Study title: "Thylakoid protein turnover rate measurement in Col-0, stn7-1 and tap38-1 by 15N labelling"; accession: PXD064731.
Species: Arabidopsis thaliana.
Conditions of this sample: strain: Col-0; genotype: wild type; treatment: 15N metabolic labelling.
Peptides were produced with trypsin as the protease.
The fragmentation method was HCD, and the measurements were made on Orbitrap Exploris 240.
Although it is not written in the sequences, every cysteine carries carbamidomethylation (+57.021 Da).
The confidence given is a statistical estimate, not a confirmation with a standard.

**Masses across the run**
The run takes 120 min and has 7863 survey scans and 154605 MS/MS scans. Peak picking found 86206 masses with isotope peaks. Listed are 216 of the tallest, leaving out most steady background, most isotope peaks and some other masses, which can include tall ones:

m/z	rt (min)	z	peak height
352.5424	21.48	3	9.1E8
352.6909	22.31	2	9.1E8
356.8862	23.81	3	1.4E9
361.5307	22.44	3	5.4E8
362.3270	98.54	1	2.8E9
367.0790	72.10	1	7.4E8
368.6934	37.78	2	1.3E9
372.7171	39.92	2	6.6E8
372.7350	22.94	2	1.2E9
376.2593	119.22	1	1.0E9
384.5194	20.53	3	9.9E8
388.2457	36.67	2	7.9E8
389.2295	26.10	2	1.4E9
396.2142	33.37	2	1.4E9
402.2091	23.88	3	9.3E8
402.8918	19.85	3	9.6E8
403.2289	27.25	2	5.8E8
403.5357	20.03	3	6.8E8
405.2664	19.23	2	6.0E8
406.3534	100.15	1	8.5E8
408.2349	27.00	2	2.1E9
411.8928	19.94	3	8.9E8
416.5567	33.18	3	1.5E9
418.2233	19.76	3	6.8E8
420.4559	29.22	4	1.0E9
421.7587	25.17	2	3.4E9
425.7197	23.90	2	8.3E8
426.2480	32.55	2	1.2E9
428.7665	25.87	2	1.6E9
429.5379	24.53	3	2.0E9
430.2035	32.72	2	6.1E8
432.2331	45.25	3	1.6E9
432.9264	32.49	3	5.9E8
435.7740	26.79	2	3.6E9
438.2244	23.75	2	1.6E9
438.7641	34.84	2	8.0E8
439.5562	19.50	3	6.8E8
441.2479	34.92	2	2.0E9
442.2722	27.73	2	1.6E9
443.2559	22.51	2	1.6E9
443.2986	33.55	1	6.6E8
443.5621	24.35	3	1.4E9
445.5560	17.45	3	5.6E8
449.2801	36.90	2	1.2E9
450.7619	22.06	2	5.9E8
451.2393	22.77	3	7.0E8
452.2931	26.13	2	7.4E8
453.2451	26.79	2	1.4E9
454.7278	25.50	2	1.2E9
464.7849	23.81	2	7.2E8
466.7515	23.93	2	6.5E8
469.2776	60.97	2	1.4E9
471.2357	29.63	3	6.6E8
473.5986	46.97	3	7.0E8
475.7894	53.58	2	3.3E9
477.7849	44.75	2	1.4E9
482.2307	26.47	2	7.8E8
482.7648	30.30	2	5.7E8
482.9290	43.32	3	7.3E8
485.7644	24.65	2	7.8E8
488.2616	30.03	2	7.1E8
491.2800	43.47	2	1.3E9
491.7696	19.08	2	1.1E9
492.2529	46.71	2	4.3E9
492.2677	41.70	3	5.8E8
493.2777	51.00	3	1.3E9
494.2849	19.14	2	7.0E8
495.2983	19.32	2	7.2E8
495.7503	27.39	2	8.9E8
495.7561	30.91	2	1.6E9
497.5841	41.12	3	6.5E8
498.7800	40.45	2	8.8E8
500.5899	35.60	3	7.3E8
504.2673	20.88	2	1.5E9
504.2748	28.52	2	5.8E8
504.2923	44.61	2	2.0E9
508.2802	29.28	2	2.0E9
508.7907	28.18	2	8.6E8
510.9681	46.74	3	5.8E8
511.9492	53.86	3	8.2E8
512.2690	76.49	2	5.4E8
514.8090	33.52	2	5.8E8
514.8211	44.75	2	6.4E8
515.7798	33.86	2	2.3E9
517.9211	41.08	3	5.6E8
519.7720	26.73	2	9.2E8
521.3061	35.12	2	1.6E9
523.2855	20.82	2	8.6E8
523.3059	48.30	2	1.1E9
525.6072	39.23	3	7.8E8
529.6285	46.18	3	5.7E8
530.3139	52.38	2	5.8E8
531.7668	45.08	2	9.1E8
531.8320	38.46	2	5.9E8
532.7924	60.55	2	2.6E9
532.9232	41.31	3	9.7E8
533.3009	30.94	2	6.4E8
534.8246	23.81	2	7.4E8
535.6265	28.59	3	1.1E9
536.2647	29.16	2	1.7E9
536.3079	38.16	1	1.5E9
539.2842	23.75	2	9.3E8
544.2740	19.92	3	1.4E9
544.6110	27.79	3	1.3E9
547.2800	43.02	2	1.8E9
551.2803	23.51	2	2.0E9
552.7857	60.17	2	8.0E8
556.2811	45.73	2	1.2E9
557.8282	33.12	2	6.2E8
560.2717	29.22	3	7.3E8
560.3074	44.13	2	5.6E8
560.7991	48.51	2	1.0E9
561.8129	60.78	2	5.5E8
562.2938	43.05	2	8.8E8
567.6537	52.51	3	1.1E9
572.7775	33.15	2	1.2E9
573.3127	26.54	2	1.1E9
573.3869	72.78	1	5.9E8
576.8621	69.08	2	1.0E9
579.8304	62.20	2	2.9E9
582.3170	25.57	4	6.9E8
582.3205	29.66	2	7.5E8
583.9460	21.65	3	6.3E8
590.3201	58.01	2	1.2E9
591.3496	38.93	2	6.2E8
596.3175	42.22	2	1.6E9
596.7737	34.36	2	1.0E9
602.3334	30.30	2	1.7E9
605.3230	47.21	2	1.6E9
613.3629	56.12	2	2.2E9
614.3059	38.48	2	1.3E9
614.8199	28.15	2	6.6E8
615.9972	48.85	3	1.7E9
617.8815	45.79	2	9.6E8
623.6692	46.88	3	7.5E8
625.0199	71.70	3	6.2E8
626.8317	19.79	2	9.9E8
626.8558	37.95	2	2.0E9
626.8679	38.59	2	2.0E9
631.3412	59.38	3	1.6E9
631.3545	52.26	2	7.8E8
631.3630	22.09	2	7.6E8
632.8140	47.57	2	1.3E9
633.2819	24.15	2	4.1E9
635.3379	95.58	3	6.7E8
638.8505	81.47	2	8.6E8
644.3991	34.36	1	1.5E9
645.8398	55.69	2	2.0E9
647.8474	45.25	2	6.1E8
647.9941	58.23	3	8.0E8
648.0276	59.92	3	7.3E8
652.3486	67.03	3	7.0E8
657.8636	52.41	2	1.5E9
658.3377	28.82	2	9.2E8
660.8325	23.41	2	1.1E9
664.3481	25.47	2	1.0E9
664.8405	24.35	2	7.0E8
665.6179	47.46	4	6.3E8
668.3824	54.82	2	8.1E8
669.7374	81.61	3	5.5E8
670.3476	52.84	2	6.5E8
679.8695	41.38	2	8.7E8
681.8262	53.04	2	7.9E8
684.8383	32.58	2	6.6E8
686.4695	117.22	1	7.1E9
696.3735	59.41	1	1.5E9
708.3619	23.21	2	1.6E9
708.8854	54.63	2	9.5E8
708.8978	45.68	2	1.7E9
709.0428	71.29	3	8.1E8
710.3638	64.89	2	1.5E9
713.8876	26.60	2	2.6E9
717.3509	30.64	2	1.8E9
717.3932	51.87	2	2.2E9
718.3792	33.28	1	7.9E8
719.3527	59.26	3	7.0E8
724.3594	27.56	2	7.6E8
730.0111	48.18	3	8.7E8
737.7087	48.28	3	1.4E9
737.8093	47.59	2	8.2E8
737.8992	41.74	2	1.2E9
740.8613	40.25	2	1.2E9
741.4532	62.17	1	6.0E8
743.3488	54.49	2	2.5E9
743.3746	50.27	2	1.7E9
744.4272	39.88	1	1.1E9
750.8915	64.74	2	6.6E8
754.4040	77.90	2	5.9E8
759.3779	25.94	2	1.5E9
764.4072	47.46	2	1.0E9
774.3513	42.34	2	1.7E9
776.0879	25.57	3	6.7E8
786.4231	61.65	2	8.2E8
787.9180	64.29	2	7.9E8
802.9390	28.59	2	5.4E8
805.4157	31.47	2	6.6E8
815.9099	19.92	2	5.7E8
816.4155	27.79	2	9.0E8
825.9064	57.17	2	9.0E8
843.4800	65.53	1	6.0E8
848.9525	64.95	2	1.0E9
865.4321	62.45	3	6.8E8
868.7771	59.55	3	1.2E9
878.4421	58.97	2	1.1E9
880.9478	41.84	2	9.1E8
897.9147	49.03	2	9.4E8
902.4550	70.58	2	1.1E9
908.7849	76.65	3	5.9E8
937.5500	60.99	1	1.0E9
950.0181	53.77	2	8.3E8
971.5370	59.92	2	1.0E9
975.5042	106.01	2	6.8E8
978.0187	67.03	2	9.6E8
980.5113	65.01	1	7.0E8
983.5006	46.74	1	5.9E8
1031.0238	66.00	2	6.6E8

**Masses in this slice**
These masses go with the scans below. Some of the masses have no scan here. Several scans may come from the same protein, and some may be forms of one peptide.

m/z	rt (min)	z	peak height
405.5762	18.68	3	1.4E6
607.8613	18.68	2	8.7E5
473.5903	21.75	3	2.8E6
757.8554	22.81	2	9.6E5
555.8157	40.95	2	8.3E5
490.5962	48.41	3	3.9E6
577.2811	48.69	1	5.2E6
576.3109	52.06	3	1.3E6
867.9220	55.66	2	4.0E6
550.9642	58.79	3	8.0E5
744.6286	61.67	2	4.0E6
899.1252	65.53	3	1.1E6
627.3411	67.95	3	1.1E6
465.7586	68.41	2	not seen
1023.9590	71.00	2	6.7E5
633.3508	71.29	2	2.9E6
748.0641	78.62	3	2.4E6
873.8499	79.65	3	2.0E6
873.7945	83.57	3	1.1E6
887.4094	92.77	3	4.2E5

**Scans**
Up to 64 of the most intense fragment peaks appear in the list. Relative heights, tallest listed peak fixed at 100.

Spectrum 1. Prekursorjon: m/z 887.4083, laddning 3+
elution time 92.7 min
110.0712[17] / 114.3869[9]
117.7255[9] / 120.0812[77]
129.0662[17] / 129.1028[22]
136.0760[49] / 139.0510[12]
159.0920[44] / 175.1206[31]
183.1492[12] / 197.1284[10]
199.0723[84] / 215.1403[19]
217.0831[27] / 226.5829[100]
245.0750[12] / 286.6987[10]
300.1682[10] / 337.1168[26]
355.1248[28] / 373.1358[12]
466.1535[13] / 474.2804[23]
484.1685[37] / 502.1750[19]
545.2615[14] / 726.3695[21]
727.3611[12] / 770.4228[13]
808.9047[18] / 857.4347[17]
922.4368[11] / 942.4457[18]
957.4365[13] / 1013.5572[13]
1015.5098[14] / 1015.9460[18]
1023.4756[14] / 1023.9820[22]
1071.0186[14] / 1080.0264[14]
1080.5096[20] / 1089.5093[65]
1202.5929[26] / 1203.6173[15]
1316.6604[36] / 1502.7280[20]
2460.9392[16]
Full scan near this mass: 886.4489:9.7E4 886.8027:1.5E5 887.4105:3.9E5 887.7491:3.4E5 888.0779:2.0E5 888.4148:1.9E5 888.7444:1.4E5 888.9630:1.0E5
Peptide call: [-17.0265]-QSSSELDEGELWNIFSEHDWIR (prob. 0.99)
From: hypothetical protein (AXX17_At2g40170, A0A178VTI1)
Annotation:
- imm. H, 110.0712
- imm. F, 120.0812
- imm. W, 159.0920
- y1, 175.1206
- b2, 199.0723
- SE internal, 217.0831
- b4-18, 355.1248
- b4, 373.1358
- y3, 474.2804
- b5-18, 484.1685
- b5, 502.1750
- y8^2, 545.2615
- y5, 726.3695
- y7, 942.4457
- y15-17^2, 957.4365
- y16^2, 1023.4756
- y16^2 13C, 1023.9820
- y17-18^2, 1071.0186
- y17^2, 1080.0264
- y8, 1089.5093
- y9, 1202.5929
- y10, 1316.6604
- y11, 1502.7280

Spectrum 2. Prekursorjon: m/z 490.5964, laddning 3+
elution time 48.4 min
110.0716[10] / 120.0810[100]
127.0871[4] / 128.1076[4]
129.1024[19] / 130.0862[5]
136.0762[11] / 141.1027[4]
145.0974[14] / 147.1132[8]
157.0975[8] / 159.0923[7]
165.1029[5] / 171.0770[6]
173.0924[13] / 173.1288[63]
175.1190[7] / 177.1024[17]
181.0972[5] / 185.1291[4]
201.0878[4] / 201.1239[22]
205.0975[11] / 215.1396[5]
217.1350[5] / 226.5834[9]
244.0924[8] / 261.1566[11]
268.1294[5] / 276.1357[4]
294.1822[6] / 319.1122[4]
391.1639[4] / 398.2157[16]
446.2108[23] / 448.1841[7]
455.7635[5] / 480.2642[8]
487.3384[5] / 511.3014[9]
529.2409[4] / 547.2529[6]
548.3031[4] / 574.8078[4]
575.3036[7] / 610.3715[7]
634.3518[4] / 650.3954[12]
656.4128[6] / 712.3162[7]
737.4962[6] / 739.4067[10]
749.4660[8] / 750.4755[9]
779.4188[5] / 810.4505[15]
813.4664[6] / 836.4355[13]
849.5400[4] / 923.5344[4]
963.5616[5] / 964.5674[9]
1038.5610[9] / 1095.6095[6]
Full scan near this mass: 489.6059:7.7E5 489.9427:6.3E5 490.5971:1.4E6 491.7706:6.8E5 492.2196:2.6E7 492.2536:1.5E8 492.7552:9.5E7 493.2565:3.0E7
Peptide call: VGFQDIAEVIHNK (prob. 0.99)
From: hypothetical protein (AT9943_LOCUS10837, A0A7G2ELC8)
Annotation:
- imm. H, 110.0716
- imm. F, 120.0810
- a2, 129.1024
- y1-17, 130.0862
- y1, 147.1132
- b2, 157.0975
- y2, 261.1566
- FQD internal, 391.1639
- y3, 398.2157
- GFQD internal, 448.1841
- y4, 511.3014
- b5-18, 529.2409
- b5, 547.2529
- y10-18^2, 574.8078
- y10-17^2, 575.3036
- y5, 610.3715
- y6, 739.4067
- y7, 810.4505
- y8, 923.5344
- y9, 1038.5610

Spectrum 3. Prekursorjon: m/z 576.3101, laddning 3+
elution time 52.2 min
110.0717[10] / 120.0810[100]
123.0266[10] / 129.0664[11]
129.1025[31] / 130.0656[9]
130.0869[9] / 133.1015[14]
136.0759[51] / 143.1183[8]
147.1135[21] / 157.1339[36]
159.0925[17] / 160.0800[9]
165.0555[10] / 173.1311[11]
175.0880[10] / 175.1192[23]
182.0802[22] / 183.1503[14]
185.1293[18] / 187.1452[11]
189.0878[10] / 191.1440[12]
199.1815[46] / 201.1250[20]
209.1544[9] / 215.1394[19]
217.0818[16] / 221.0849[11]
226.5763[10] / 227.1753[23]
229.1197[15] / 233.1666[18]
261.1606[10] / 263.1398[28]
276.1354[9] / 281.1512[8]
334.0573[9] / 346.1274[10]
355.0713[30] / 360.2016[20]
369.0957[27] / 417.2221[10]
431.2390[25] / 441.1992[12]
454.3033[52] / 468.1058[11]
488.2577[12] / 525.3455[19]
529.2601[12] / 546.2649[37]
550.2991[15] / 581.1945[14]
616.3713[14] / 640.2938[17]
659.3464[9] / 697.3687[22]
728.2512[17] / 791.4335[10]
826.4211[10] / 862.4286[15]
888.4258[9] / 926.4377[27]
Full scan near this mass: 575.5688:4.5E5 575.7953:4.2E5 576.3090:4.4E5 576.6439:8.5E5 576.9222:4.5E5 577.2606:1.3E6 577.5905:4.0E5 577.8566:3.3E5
Peptide call: ALTSEEISEEIAPPLK (prob. 0.90)
From: hypothetical protein (AT9943_LOCUS10837, A0A7G2ELC8)
Annotation:
- y1-18, 129.1025
- y1-17, 130.0869
- y1, 147.1135
- a2, 157.1339
- b2, 185.1293
- y4, 454.3033
- y5, 525.3455

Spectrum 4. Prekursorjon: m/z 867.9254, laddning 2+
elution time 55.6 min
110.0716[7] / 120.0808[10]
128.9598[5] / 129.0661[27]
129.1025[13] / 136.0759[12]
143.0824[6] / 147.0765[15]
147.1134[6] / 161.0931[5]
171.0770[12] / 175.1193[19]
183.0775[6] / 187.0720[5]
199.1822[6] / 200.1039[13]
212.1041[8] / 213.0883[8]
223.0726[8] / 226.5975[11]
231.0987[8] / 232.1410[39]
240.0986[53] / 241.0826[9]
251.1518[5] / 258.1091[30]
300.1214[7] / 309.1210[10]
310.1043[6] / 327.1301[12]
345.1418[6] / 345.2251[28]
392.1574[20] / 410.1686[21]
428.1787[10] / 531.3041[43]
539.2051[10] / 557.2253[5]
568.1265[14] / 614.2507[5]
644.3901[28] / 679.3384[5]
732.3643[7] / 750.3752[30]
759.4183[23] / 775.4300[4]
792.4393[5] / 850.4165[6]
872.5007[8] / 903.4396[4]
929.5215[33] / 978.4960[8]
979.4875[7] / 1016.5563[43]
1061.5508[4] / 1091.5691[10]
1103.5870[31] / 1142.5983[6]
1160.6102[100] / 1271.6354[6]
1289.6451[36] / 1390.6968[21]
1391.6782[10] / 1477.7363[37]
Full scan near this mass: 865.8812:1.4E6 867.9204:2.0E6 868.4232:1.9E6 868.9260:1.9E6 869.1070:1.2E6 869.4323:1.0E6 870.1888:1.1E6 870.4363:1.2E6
Peptide call: EQSTEGSSGLDIWLGR (prob. 0.99)
From: Stress enhanced protein 1, chloroplastic (SEP1, Q9M7I9)
Annotation:
- y1, 175.1193
- EG internal, 187.0720
- TE-18 internal, 213.0883
- TE internal, 231.0987
- y2, 232.1410
- b2-18, 240.0986
- b2-17, 241.0826
- b2, 258.1091
- b3-18, 327.1301
- b3, 345.1418
- y3, 345.2251
- b4-18, 428.1787
- y4, 531.3041
- b5-18, 557.2253
- y5, 644.3901
- y6, 759.4183
- y7, 872.5007
- y8, 929.5215
- y9, 1016.5563
- y10, 1103.5870
- y11-18, 1142.5983
- y11, 1160.6102
- y12-18, 1271.6354
- y12, 1289.6451
- y13, 1390.6968
- y14, 1477.7363

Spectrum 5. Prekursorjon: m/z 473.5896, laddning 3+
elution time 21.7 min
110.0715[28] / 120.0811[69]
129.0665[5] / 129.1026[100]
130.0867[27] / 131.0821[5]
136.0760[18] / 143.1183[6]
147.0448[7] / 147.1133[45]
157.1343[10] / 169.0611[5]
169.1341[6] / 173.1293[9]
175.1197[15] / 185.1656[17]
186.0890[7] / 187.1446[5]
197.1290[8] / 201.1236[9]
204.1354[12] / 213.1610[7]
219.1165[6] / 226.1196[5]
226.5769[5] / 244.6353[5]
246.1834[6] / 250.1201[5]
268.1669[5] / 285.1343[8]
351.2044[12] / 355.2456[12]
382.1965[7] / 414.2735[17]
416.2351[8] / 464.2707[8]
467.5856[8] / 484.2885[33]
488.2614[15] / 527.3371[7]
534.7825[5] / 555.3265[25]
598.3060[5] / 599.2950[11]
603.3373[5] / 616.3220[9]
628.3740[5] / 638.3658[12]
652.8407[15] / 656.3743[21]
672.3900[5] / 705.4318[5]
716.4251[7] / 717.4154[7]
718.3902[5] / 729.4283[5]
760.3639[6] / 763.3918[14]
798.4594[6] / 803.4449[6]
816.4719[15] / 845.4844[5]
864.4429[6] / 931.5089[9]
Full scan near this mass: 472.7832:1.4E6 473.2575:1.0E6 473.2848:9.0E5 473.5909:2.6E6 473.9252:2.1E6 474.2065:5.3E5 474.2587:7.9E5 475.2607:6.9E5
Peptide call: RVVEATFQHFGK (prob. 0.99)
From: Peroxisomal 2,4-dienoyl-CoA reductase [(3E)-enoyl-CoA-producing] (At3g12800, Q9LTV6)
Annotation:
- imm. H, 110.0715
- b2-17^2, 120.0811
- y1-18, 129.1026
- y1-17, 130.0867
- y1, 147.1133
- y2, 204.1354
- y4^2, 244.6353
- HF internal, 285.1343
- y3, 351.2044
- b3, 355.2456
- y6^2, 382.1965
- p-18^3, 467.5856
- b4, 484.2885
- y4, 488.2614
- b9^2, 534.7825
- b5, 555.3265
- y5-17, 599.2950
- y5, 616.3220
- b6-18, 638.3658
- b6, 656.3743
- y6, 763.3918
- b7, 803.4449
- y7, 864.4429
- b8, 931.5089

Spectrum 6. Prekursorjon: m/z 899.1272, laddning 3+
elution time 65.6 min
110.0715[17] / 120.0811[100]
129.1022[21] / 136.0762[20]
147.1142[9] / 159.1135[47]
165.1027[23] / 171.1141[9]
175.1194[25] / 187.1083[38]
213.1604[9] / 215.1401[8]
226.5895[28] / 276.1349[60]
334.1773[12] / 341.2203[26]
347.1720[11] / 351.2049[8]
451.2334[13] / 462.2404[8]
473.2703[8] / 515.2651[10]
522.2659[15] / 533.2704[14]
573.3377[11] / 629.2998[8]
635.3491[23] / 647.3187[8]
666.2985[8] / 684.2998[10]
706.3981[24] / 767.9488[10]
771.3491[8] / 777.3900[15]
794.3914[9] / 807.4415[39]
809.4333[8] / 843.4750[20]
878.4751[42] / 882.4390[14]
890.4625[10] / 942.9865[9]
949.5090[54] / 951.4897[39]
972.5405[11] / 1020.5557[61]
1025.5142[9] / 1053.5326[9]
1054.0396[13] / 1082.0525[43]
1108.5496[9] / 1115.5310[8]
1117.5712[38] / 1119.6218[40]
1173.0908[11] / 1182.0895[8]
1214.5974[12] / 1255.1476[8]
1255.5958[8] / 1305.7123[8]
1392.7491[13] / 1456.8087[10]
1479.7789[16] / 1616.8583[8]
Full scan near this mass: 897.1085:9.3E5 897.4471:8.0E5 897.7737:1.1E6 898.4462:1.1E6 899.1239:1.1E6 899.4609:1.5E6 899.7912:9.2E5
Peptide call: SVFQAGGFPSTHSSSVVAAATAIAFER (prob. 0.99)
From: hypothetical protein (AT9943_LOCUS10837, A0A7G2ELC8)
Annotation:
- imm. H, 110.0715
- imm. F, 120.0811
- a2, 159.1135
- VA internal, 171.1141
- y1, 175.1194
- b2, 187.1083
- FQ internal, 276.1349
- b3, 334.1773
- VVAA internal, 341.2203
- FQA internal, 347.1720
- y3, 451.2334
- b4, 462.2404
- b5-18, 515.2651
- y4, 522.2659
- b5, 533.2704
- b7-18, 629.2998
- y5, 635.3491
- b7, 647.3187
- y6, 706.3981
- b8, 794.3914
- y7, 807.4415
- y8, 878.4751
- y19-17^2, 942.9865
- y9, 949.5090
- y19^2, 951.4897
- y10, 1020.5557
- y21^2, 1053.5326
- y21^2 13C, 1054.0396
- y22^2, 1082.0525
- y23-18^2, 1108.5496
- y23^2, 1117.5712
- y11, 1119.6218
- y24-17^2, 1173.0908
- y25^2, 1255.1476
- y13, 1305.7123
- y14, 1392.7491
- y15, 1479.7789
- y16, 1616.8583

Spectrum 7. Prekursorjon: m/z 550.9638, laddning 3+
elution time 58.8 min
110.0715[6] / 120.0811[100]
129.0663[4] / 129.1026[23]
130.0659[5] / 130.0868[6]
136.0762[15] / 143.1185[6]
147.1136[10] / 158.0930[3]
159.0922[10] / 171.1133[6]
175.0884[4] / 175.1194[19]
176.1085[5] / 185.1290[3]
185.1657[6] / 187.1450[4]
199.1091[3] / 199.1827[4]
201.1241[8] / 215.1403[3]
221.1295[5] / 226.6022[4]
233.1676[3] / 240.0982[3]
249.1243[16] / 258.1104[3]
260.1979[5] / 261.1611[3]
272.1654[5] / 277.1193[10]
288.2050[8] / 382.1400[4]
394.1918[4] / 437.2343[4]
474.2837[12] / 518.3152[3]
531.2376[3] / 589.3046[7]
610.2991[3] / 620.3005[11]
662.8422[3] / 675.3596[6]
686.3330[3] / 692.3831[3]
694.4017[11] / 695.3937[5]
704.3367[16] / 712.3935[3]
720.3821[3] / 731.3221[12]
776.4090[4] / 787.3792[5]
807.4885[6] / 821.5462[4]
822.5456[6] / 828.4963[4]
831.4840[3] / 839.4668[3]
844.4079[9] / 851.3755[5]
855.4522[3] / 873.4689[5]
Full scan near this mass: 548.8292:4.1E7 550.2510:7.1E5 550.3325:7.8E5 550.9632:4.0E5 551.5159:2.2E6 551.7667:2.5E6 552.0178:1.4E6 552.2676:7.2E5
Peptide call: KAESDAEILGFMVLK (prob. 0.85)
From: Cytochrome P450 76C1 (CYP76C1, O64636)
Annotation:
- imm. F, 120.0811
- y1-18, 129.1026
- y1-17, 130.0868
- y1, 147.1136
- y2, 260.1979
- b5, 531.2376
- y6, 694.4017
- b7, 731.3221
- y7, 807.4885
- b8, 844.4079

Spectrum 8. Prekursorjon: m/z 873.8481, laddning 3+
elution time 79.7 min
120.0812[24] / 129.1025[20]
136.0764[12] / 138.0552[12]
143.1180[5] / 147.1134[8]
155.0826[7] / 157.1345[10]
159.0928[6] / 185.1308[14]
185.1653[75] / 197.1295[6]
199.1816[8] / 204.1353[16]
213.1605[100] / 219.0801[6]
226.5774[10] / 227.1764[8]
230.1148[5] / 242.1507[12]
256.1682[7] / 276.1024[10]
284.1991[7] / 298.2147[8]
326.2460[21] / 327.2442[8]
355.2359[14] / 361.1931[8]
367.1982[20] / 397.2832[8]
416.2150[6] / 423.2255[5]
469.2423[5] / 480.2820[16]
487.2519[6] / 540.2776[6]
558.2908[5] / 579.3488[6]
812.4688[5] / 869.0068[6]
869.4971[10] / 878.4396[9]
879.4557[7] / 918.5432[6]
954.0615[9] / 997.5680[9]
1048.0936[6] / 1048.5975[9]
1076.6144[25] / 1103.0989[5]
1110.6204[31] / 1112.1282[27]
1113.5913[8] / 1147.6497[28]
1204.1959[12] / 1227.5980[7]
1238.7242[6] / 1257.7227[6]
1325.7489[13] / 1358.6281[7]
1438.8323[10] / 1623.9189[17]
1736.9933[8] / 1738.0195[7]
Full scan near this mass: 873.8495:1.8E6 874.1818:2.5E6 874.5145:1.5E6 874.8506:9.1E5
Peptide call: VLIAAGTSAVIGQLSKPFTSVVLYGK (prob. 0.99)
From: hypothetical protein (AT9943_LOCUS10837, A0A7G2ELC8)
Annotation:
- imm. F, 120.0812
- y1-18, 129.1025
- imm. Y, 136.0764
- y1, 147.1134
- IA-28 internal, 157.1345
- IA internal, 185.1308
- a2, 185.1653
- LI-28 internal, 199.1816
- y2, 204.1353
- b2, 213.1605
- LI internal, 227.1764
- AGT internal, 230.1148
- QL internal, 242.1507
- IAA internal, 256.1682
- AVI internal, 284.1991
- LIA internal, 298.2147
- b3, 326.2460
- y3, 367.1982
- b4, 397.2832
- y4, 480.2820
- y5, 579.3488
- y15^2, 812.4688
- y16^2, 869.0068
- y17^2, 918.5432
- y18^2, 954.0615
- y19^2, 997.5680
- y20^2, 1048.0936
- y20^2 13C, 1048.5975
- y21^2, 1076.6144
- y10, 1110.6204
- y22^2, 1112.1282
- y23^2, 1147.6497
- y24^2, 1204.1959
- y11, 1238.7242
- y12, 1325.7489
- y13, 1438.8323
- y15, 1623.9189
- y16, 1736.9933

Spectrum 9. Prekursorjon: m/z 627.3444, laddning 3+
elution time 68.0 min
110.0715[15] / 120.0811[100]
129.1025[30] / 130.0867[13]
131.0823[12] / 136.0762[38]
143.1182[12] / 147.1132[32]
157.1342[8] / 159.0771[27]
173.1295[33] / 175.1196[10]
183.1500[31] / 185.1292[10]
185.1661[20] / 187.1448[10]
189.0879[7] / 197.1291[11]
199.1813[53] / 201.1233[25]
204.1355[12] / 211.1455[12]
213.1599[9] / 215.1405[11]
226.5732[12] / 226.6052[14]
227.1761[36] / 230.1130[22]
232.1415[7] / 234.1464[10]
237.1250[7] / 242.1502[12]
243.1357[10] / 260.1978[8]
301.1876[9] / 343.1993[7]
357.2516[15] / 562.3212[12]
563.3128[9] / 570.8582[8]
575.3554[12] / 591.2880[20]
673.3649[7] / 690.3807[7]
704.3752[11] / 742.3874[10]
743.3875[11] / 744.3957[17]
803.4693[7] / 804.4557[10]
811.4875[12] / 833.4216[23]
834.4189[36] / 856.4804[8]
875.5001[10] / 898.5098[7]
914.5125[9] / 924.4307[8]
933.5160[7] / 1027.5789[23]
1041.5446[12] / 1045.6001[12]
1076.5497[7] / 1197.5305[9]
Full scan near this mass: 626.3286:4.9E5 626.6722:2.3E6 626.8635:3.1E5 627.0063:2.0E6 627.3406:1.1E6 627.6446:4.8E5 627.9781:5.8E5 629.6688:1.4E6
Peptide call: no confident match

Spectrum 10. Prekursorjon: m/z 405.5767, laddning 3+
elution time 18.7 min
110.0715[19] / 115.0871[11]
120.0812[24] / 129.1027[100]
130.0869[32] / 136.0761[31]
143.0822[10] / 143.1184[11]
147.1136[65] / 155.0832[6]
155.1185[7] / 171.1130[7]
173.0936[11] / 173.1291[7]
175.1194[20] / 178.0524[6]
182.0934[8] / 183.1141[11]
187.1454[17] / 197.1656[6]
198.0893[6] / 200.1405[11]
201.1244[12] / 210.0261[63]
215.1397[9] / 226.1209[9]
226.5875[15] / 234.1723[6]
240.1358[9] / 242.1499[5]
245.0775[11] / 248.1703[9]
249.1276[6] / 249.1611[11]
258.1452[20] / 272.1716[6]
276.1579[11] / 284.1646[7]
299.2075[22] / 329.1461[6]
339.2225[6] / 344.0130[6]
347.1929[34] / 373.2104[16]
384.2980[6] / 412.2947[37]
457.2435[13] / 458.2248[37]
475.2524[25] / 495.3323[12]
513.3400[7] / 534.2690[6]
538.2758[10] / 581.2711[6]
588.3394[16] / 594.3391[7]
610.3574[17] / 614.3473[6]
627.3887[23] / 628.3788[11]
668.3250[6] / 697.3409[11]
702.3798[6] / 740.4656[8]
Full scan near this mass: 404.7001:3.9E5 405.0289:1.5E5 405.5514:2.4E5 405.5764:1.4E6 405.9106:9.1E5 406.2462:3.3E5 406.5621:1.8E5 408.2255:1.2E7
Peptide call: KAVLTNIQAEK (prob. 0.99)
From: Adenylate kinase 4 (ADK1, O82514)
Annotation:
- y1-18, 129.1027
- y1-17, 130.0869
- AV-28 internal, 143.1184
- y1, 147.1136
- AV internal, 171.1130
- b2-17, 183.1141
- LT-28 internal, 187.1454
- b2, 200.1405
- LT internal, 215.1397
- IQ internal, 242.1499
- b5-18^2, 248.1703
- y2-18, 258.1452
- y2, 276.1579
- b3, 299.2075
- QAE internal, 329.1461
- y3, 347.1929
- a4, 384.2980
- b4, 412.2947
- y4-18, 457.2435
- y4-17, 458.2248
- y4, 475.2524
- b5-18, 495.3323
- b5, 513.3400
- y5, 588.3394
- b6-17, 610.3574
- b6, 627.3887
- y6, 702.3798
- b7, 740.4656

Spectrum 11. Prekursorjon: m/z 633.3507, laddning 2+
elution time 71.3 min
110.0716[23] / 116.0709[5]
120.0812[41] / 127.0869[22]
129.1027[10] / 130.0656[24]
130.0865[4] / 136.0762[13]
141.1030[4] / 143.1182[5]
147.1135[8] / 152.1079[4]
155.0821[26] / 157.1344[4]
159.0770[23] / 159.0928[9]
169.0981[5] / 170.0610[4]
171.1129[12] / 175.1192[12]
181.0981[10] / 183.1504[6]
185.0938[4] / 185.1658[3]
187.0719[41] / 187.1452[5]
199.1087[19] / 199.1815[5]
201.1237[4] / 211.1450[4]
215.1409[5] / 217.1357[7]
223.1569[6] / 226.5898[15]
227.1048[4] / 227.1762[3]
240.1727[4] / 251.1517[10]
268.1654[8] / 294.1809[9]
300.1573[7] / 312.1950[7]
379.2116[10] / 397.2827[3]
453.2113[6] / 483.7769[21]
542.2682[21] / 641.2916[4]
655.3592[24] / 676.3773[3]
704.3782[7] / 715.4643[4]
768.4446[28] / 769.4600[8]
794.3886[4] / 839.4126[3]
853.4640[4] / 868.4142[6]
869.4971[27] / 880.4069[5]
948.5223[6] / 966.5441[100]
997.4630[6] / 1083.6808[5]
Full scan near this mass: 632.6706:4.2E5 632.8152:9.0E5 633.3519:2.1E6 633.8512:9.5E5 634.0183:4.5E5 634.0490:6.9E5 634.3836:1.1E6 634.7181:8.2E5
Peptide call: DALPTLLYGFR (prob. 0.99)
From: hypothetical protein (AXX17_At2g40170, A0A178VTI1)
Annotation:
- imm. F, 120.0812
- imm. Y, 136.0762
- a2, 159.0770
- PT-28 internal, 171.1129
- y1, 175.1192
- PT-18 internal, 181.0981
- LP-28 internal, 183.1504
- b2, 187.0719
- TL-28 internal, 187.1452
- PT internal, 199.1087
- LL-28 internal, 199.1815
- LP internal, 211.1450
- TL internal, 215.1409
- LL internal, 227.1762
- LPT-18 internal, 294.1809
- b3, 300.1573
- LPT internal, 312.1950
- y3, 379.2116
- y8^2, 483.7769
- y4, 542.2682
- y5, 655.3592
- y6, 768.4446
- y7, 869.4971
- y8, 966.5441

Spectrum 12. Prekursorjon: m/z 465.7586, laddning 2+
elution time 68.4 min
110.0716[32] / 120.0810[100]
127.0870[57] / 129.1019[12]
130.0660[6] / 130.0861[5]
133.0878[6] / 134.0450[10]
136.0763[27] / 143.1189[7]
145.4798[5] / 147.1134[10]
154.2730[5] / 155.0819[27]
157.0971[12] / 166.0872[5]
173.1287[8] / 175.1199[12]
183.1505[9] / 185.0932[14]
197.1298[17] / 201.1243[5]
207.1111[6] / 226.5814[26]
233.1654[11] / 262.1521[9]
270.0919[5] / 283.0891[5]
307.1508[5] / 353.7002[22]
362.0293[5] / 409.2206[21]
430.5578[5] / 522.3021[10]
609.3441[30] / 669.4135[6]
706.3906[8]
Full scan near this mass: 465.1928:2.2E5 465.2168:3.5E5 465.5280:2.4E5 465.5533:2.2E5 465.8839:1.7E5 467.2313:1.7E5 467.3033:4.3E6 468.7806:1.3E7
Peptide call: [-17.0265]-QLPSIFSR (prob. 0.99)
From: Protein SIEVE ELEMENT OCCLUSION A (SEOA, Q93XX2)
Annotation:
- imm. F, 120.0810
- PS-28 internal, 157.0971
- SI-28 internal, 173.1287
- y1, 175.1199
- PS internal, 185.0932
- a2, 197.1298
- SI internal, 201.1243
- b2-18, 207.1111
- y2, 262.1521
- y6^2, 353.7002
- y3, 409.2206
- b5, 522.3021
- y5, 609.3441
- y6, 706.3906

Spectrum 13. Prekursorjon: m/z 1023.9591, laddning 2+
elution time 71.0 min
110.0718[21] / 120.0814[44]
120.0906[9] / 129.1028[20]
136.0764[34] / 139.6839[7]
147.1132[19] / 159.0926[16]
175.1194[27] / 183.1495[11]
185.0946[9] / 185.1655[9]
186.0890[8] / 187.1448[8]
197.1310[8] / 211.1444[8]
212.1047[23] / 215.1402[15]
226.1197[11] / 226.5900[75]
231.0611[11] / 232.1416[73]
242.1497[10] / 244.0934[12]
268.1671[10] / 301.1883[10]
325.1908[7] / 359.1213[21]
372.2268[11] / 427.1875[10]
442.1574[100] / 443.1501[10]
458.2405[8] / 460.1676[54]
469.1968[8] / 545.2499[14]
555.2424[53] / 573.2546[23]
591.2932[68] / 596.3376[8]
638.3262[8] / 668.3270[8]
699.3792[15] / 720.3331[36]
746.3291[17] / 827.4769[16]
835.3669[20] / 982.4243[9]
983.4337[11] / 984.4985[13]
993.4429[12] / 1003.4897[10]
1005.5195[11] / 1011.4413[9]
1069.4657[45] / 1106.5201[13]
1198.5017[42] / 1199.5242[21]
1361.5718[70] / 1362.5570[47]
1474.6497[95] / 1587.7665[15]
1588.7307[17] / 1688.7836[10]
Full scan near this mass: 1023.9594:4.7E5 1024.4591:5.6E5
Peptide call: DDQTILYESFDEPFDGR (prob. 0.99)
From: Calnexin homolog 2 (At5g07340, Q38798)
Annotation:
- imm. F, 120.0814
- imm. Y, 136.0764
- y1, 175.1194
- TI-28 internal, 187.1448
- TI-18 internal, 197.1310
- TI internal, 215.1402
- b2, 231.0611
- y2, 232.1416
- DQ internal, 244.0934
- b3, 359.1213
- b4-18, 442.1574
- b4, 460.1676
- b5-18, 555.2424
- b5, 573.2546
- y5, 591.2932
- b6-18, 668.3270
- y6, 720.3331
- y7, 835.3669
- y8, 982.4243
- y8 13C, 983.4337
- y9, 1069.4657
- y10, 1198.5017
- y11, 1361.5718
- y12, 1474.6497
- y14, 1688.7836

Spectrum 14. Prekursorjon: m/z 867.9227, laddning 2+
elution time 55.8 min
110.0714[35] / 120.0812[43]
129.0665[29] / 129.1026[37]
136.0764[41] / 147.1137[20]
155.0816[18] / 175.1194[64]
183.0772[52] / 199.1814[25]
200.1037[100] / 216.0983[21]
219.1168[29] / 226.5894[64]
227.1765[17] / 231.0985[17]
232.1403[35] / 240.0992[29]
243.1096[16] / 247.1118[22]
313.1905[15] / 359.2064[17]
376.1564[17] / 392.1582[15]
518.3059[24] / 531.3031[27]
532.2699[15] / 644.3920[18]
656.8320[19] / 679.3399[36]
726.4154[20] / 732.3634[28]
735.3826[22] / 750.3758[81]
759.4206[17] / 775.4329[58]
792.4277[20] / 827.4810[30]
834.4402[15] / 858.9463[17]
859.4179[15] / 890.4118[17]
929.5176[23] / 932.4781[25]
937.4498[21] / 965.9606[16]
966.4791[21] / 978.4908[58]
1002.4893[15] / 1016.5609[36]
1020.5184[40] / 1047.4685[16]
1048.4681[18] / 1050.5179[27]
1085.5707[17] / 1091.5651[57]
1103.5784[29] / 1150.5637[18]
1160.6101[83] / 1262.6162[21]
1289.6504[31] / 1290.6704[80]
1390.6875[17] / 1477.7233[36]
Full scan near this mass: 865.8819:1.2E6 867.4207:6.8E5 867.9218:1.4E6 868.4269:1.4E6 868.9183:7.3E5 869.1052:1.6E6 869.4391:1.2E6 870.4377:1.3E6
Same precursor as scan 4 and at about the same time. Recurring here: that scan's y6, y8, y9, y10, y11, y12, y13 and y14.
Peptide call: EQSTEGSSGLDIWLGR (prob. 0.99)
From: Stress enhanced protein 1, chloroplastic (SEP1, Q9M7I9)
Annotation:
- y1, 175.1194
- y2, 232.1403
- b2-18, 240.0992
- y4, 531.3031
- y5, 644.3920
- y6, 759.4206
- p-17^2, 859.4179
- y8, 929.5176
- y9, 1016.5609
- y10-18, 1085.5707
- y10, 1103.5784
- y11, 1160.6101
- y12, 1289.6504
- y13, 1390.6875
- y14, 1477.7233

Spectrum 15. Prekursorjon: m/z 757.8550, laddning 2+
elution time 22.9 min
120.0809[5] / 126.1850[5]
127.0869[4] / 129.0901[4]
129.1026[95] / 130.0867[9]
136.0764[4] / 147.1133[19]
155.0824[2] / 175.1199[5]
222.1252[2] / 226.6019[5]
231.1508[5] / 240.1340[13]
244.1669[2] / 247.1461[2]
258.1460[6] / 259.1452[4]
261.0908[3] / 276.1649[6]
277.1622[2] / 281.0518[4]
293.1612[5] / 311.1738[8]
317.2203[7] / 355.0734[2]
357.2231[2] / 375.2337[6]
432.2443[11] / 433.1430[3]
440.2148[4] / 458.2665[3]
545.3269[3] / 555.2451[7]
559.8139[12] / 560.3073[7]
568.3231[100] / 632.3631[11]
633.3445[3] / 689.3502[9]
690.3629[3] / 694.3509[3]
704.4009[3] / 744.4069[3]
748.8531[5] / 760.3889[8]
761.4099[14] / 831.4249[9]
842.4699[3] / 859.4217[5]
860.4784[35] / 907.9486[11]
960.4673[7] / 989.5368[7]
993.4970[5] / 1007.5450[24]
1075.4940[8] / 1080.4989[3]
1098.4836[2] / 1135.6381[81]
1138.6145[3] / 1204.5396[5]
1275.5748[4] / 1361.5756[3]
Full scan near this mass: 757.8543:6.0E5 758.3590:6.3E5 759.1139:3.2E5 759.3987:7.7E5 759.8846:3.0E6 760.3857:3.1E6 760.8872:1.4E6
Peptide call: [-17.0265]-QKAEDEAAGEADGLK (prob. 0.98)
From: Calnexin homolog 2 (At5g07340, Q38798)
Annotation:
- y1-18, 129.1026
- y1-17, 130.0867
- y1, 147.1133
- b2-18, 222.1252
- b2, 240.1340
- b3-18, 293.1612
- b3, 311.1738
- y3, 317.2203
- y4, 432.2443
- b4, 440.2148
- b5, 555.2451
- y7, 689.3502
- p-18^2, 748.8531
- y8, 760.3889
- y9, 831.4249
- y10, 960.4673
- y11, 1075.4940
- y12, 1204.5396
- y13, 1275.5748

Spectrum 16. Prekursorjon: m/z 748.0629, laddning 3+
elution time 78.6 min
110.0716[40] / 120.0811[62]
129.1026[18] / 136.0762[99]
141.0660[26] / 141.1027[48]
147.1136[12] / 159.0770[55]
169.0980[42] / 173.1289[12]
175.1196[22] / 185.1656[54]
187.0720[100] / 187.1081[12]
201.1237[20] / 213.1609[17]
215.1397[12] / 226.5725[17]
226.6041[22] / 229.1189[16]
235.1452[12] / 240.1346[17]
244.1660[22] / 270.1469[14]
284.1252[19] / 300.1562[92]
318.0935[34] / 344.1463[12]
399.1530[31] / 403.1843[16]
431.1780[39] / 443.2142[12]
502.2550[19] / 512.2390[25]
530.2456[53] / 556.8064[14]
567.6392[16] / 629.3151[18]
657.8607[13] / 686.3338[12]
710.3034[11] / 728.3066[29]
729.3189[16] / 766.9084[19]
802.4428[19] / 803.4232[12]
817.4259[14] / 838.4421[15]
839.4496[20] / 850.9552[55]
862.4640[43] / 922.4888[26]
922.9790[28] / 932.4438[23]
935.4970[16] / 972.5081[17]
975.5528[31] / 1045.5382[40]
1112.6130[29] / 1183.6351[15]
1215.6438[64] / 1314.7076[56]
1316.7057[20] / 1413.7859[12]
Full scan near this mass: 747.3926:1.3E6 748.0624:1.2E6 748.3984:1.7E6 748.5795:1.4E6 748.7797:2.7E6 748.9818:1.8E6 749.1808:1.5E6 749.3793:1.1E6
Peptide call: GELVSDDLVVGIIDEAMNKPK (prob. 0.99)
From: Adenylate kinase 4 (ADK1, O82514)
Annotation:
- y1-18, 129.1026
- y1, 147.1136
- a2, 159.0770
- b2, 187.0720
- y4-17^2, 235.1452
- y2, 244.1660
- b3, 300.1562
- SDD internal, 318.0935
- DDL internal, 344.1463
- SDDL internal, 431.1780
- DDLV internal, 443.2142
- y12^2, 657.8607
- y7, 817.4259
- y17^2, 922.4888
- y9, 1045.5382
- y11, 1215.6438
- y12, 1314.7076
- y13, 1413.7859

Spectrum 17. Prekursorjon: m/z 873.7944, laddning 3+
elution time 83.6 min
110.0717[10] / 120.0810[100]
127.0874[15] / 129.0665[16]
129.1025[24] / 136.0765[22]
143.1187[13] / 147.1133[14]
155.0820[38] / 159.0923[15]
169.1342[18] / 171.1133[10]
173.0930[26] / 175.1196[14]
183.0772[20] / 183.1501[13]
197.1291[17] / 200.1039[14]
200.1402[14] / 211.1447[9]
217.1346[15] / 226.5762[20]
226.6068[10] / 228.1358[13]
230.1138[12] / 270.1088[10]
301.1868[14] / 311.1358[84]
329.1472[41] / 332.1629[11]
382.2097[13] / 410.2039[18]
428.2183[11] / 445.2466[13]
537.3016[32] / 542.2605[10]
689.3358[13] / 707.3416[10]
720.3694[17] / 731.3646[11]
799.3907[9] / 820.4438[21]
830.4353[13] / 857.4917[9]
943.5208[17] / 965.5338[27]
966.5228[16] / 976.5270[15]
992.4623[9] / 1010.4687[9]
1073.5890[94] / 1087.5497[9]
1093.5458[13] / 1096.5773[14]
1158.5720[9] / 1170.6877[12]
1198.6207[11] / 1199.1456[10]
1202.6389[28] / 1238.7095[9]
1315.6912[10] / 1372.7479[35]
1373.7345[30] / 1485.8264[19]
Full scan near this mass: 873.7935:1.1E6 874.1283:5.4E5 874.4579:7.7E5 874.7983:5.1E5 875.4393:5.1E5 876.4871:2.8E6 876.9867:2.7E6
Peptide call: EAQVFDPFSILGLEPGVTDSEIKK (prob. 0.90)
From: DnaJ protein ERDJ2A (ERDJ2A, Q0WT48)
Annotation:
- imm. F, 120.0810
- PG-28 internal, 127.0874
- y1-18, 129.1025
- LG-28 internal, 143.1187
- y1, 147.1133
- PG internal, 155.0820
- LG internal, 171.1133
- a2, 173.0930
- b2-18, 183.0772
- AQ internal, 200.1039
- QV-28 internal, 200.1402
- QV internal, 228.1358
- b3-18, 311.1358
- b3, 329.1472
- PFS internal, 332.1629
- b4-18, 410.2039
- b4, 428.2183
- PFSI internal, 445.2466
- y10^2, 537.3016
- y7, 820.4438
- y18^2, 965.5338
- y9, 976.5270
- y10, 1073.5890
- y20^2, 1096.5773
- y11, 1202.6389
- y12, 1315.6912
- y13, 1372.7479
- y14, 1485.8264

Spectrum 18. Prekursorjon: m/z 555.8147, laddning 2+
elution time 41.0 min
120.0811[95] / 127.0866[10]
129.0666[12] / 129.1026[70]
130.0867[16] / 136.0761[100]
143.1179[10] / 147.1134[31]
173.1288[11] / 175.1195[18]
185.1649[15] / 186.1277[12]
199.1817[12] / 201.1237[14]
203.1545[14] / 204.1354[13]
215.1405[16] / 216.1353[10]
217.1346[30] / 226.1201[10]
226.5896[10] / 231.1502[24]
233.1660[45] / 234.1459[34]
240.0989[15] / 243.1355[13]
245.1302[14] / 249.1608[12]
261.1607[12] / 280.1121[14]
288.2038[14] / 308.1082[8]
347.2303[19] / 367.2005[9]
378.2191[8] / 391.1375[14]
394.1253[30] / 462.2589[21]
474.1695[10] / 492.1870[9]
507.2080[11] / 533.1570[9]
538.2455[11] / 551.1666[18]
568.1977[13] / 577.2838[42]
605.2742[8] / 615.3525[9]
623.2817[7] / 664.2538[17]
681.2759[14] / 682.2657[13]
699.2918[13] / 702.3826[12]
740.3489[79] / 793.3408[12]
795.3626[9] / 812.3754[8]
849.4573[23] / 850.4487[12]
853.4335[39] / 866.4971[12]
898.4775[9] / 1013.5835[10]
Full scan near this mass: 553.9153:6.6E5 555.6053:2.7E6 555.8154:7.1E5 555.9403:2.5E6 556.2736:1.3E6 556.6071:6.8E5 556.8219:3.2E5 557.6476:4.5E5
Compared with scan 8, the neutral mass is about 1508.91 Da lighter. The peaks in common include scan 8's y1, y2 and y3.
Peptide call: PFTSVVLYGK (prob. 0.65)
From: hypothetical protein (AT9943_LOCUS10837, A0A7G2ELC8), if the peptide is right
Annotation:
- imm. F, 120.0811
- y1-18, 129.1026
- y1-17, 130.0867
- imm. Y, 136.0761
- y1, 147.1134
- y2, 204.1354
- a2, 217.1346
- b2, 245.1302
- y3, 367.2005
- y8, 866.4971
- y9, 1013.5835

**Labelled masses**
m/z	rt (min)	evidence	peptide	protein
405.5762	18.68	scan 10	KAVLTNIQAEK	ADK1
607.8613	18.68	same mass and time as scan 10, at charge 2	KAVLTNIQAEK	ADK1
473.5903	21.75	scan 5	RVVEATFQHFGK	At3g12800
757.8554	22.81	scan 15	[-17.0265]-QKAEDEAAGEADGLK	At5g07340
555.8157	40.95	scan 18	PFTSVVLYGK (uncertain)	hypothetical protein (A0A7G2ELC8), if the peptide is right
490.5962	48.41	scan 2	VGFQDIAEVIHNK	hypothetical protein (A0A7G2ELC8)
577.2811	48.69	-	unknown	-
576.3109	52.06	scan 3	ALTSEEISEEIAPPLK	hypothetical protein (A0A7G2ELC8)
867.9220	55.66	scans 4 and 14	EQSTEGSSGLDIWLGR	SEP1
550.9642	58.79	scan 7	KAESDAEILGFMVLK	CYP76C1
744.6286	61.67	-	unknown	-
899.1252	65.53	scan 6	SVFQAGGFPSTHSSSVVAAATAIAFER	hypothetical protein (A0A7G2ELC8)
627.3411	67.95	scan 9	unknown	-
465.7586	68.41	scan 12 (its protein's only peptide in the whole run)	[-17.0265]-QLPSIFSR	SEOA (rests on one peptide)
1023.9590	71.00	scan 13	DDQTILYESFDEPFDGR	At5g07340
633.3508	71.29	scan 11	DALPTLLYGFR	hypothetical protein (A0A178VTI1)
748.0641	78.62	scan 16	GELVSDDLVVGIIDEAMNKPK	ADK1
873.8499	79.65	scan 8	VLIAAGTSAVIGQLSKPFTSVVLYGK	hypothetical protein (A0A7G2ELC8)
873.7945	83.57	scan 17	EAQVFDPFSILGLEPGVTDSEIKK	ERDJ2A
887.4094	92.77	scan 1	[-17.0265]-QSSSELDEGELWNIFSEHDWIR	hypothetical protein (A0A178VTI1)

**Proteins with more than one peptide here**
- Scans 1 and 11: 2 peptides of hypothetical protein (AXX17_At2g40170, A0A178VTI1). These scans cover residues 87-108 and 183-193 of its 232 residues.
- Scans 2, 3, 6 and 8: 4 peptides of hypothetical protein (AT9943_LOCUS10837, A0A7G2ELC8). These scans cover residues 309-347, 353-379 and 437-452 of its 996 residues. Scan 18 may belong here too.
- Scans 10 and 16: 2 peptides of Adenylate kinase 4 (ADK1, O82514). These scans cover residues 89-109 and 222-232 of its 246 residues.
- Scans 13 and 15: 2 peptides of Calnexin homolog 2 (At5g07340, Q38798). These scans cover residues 26-42 and 414-428 of its 532 residues.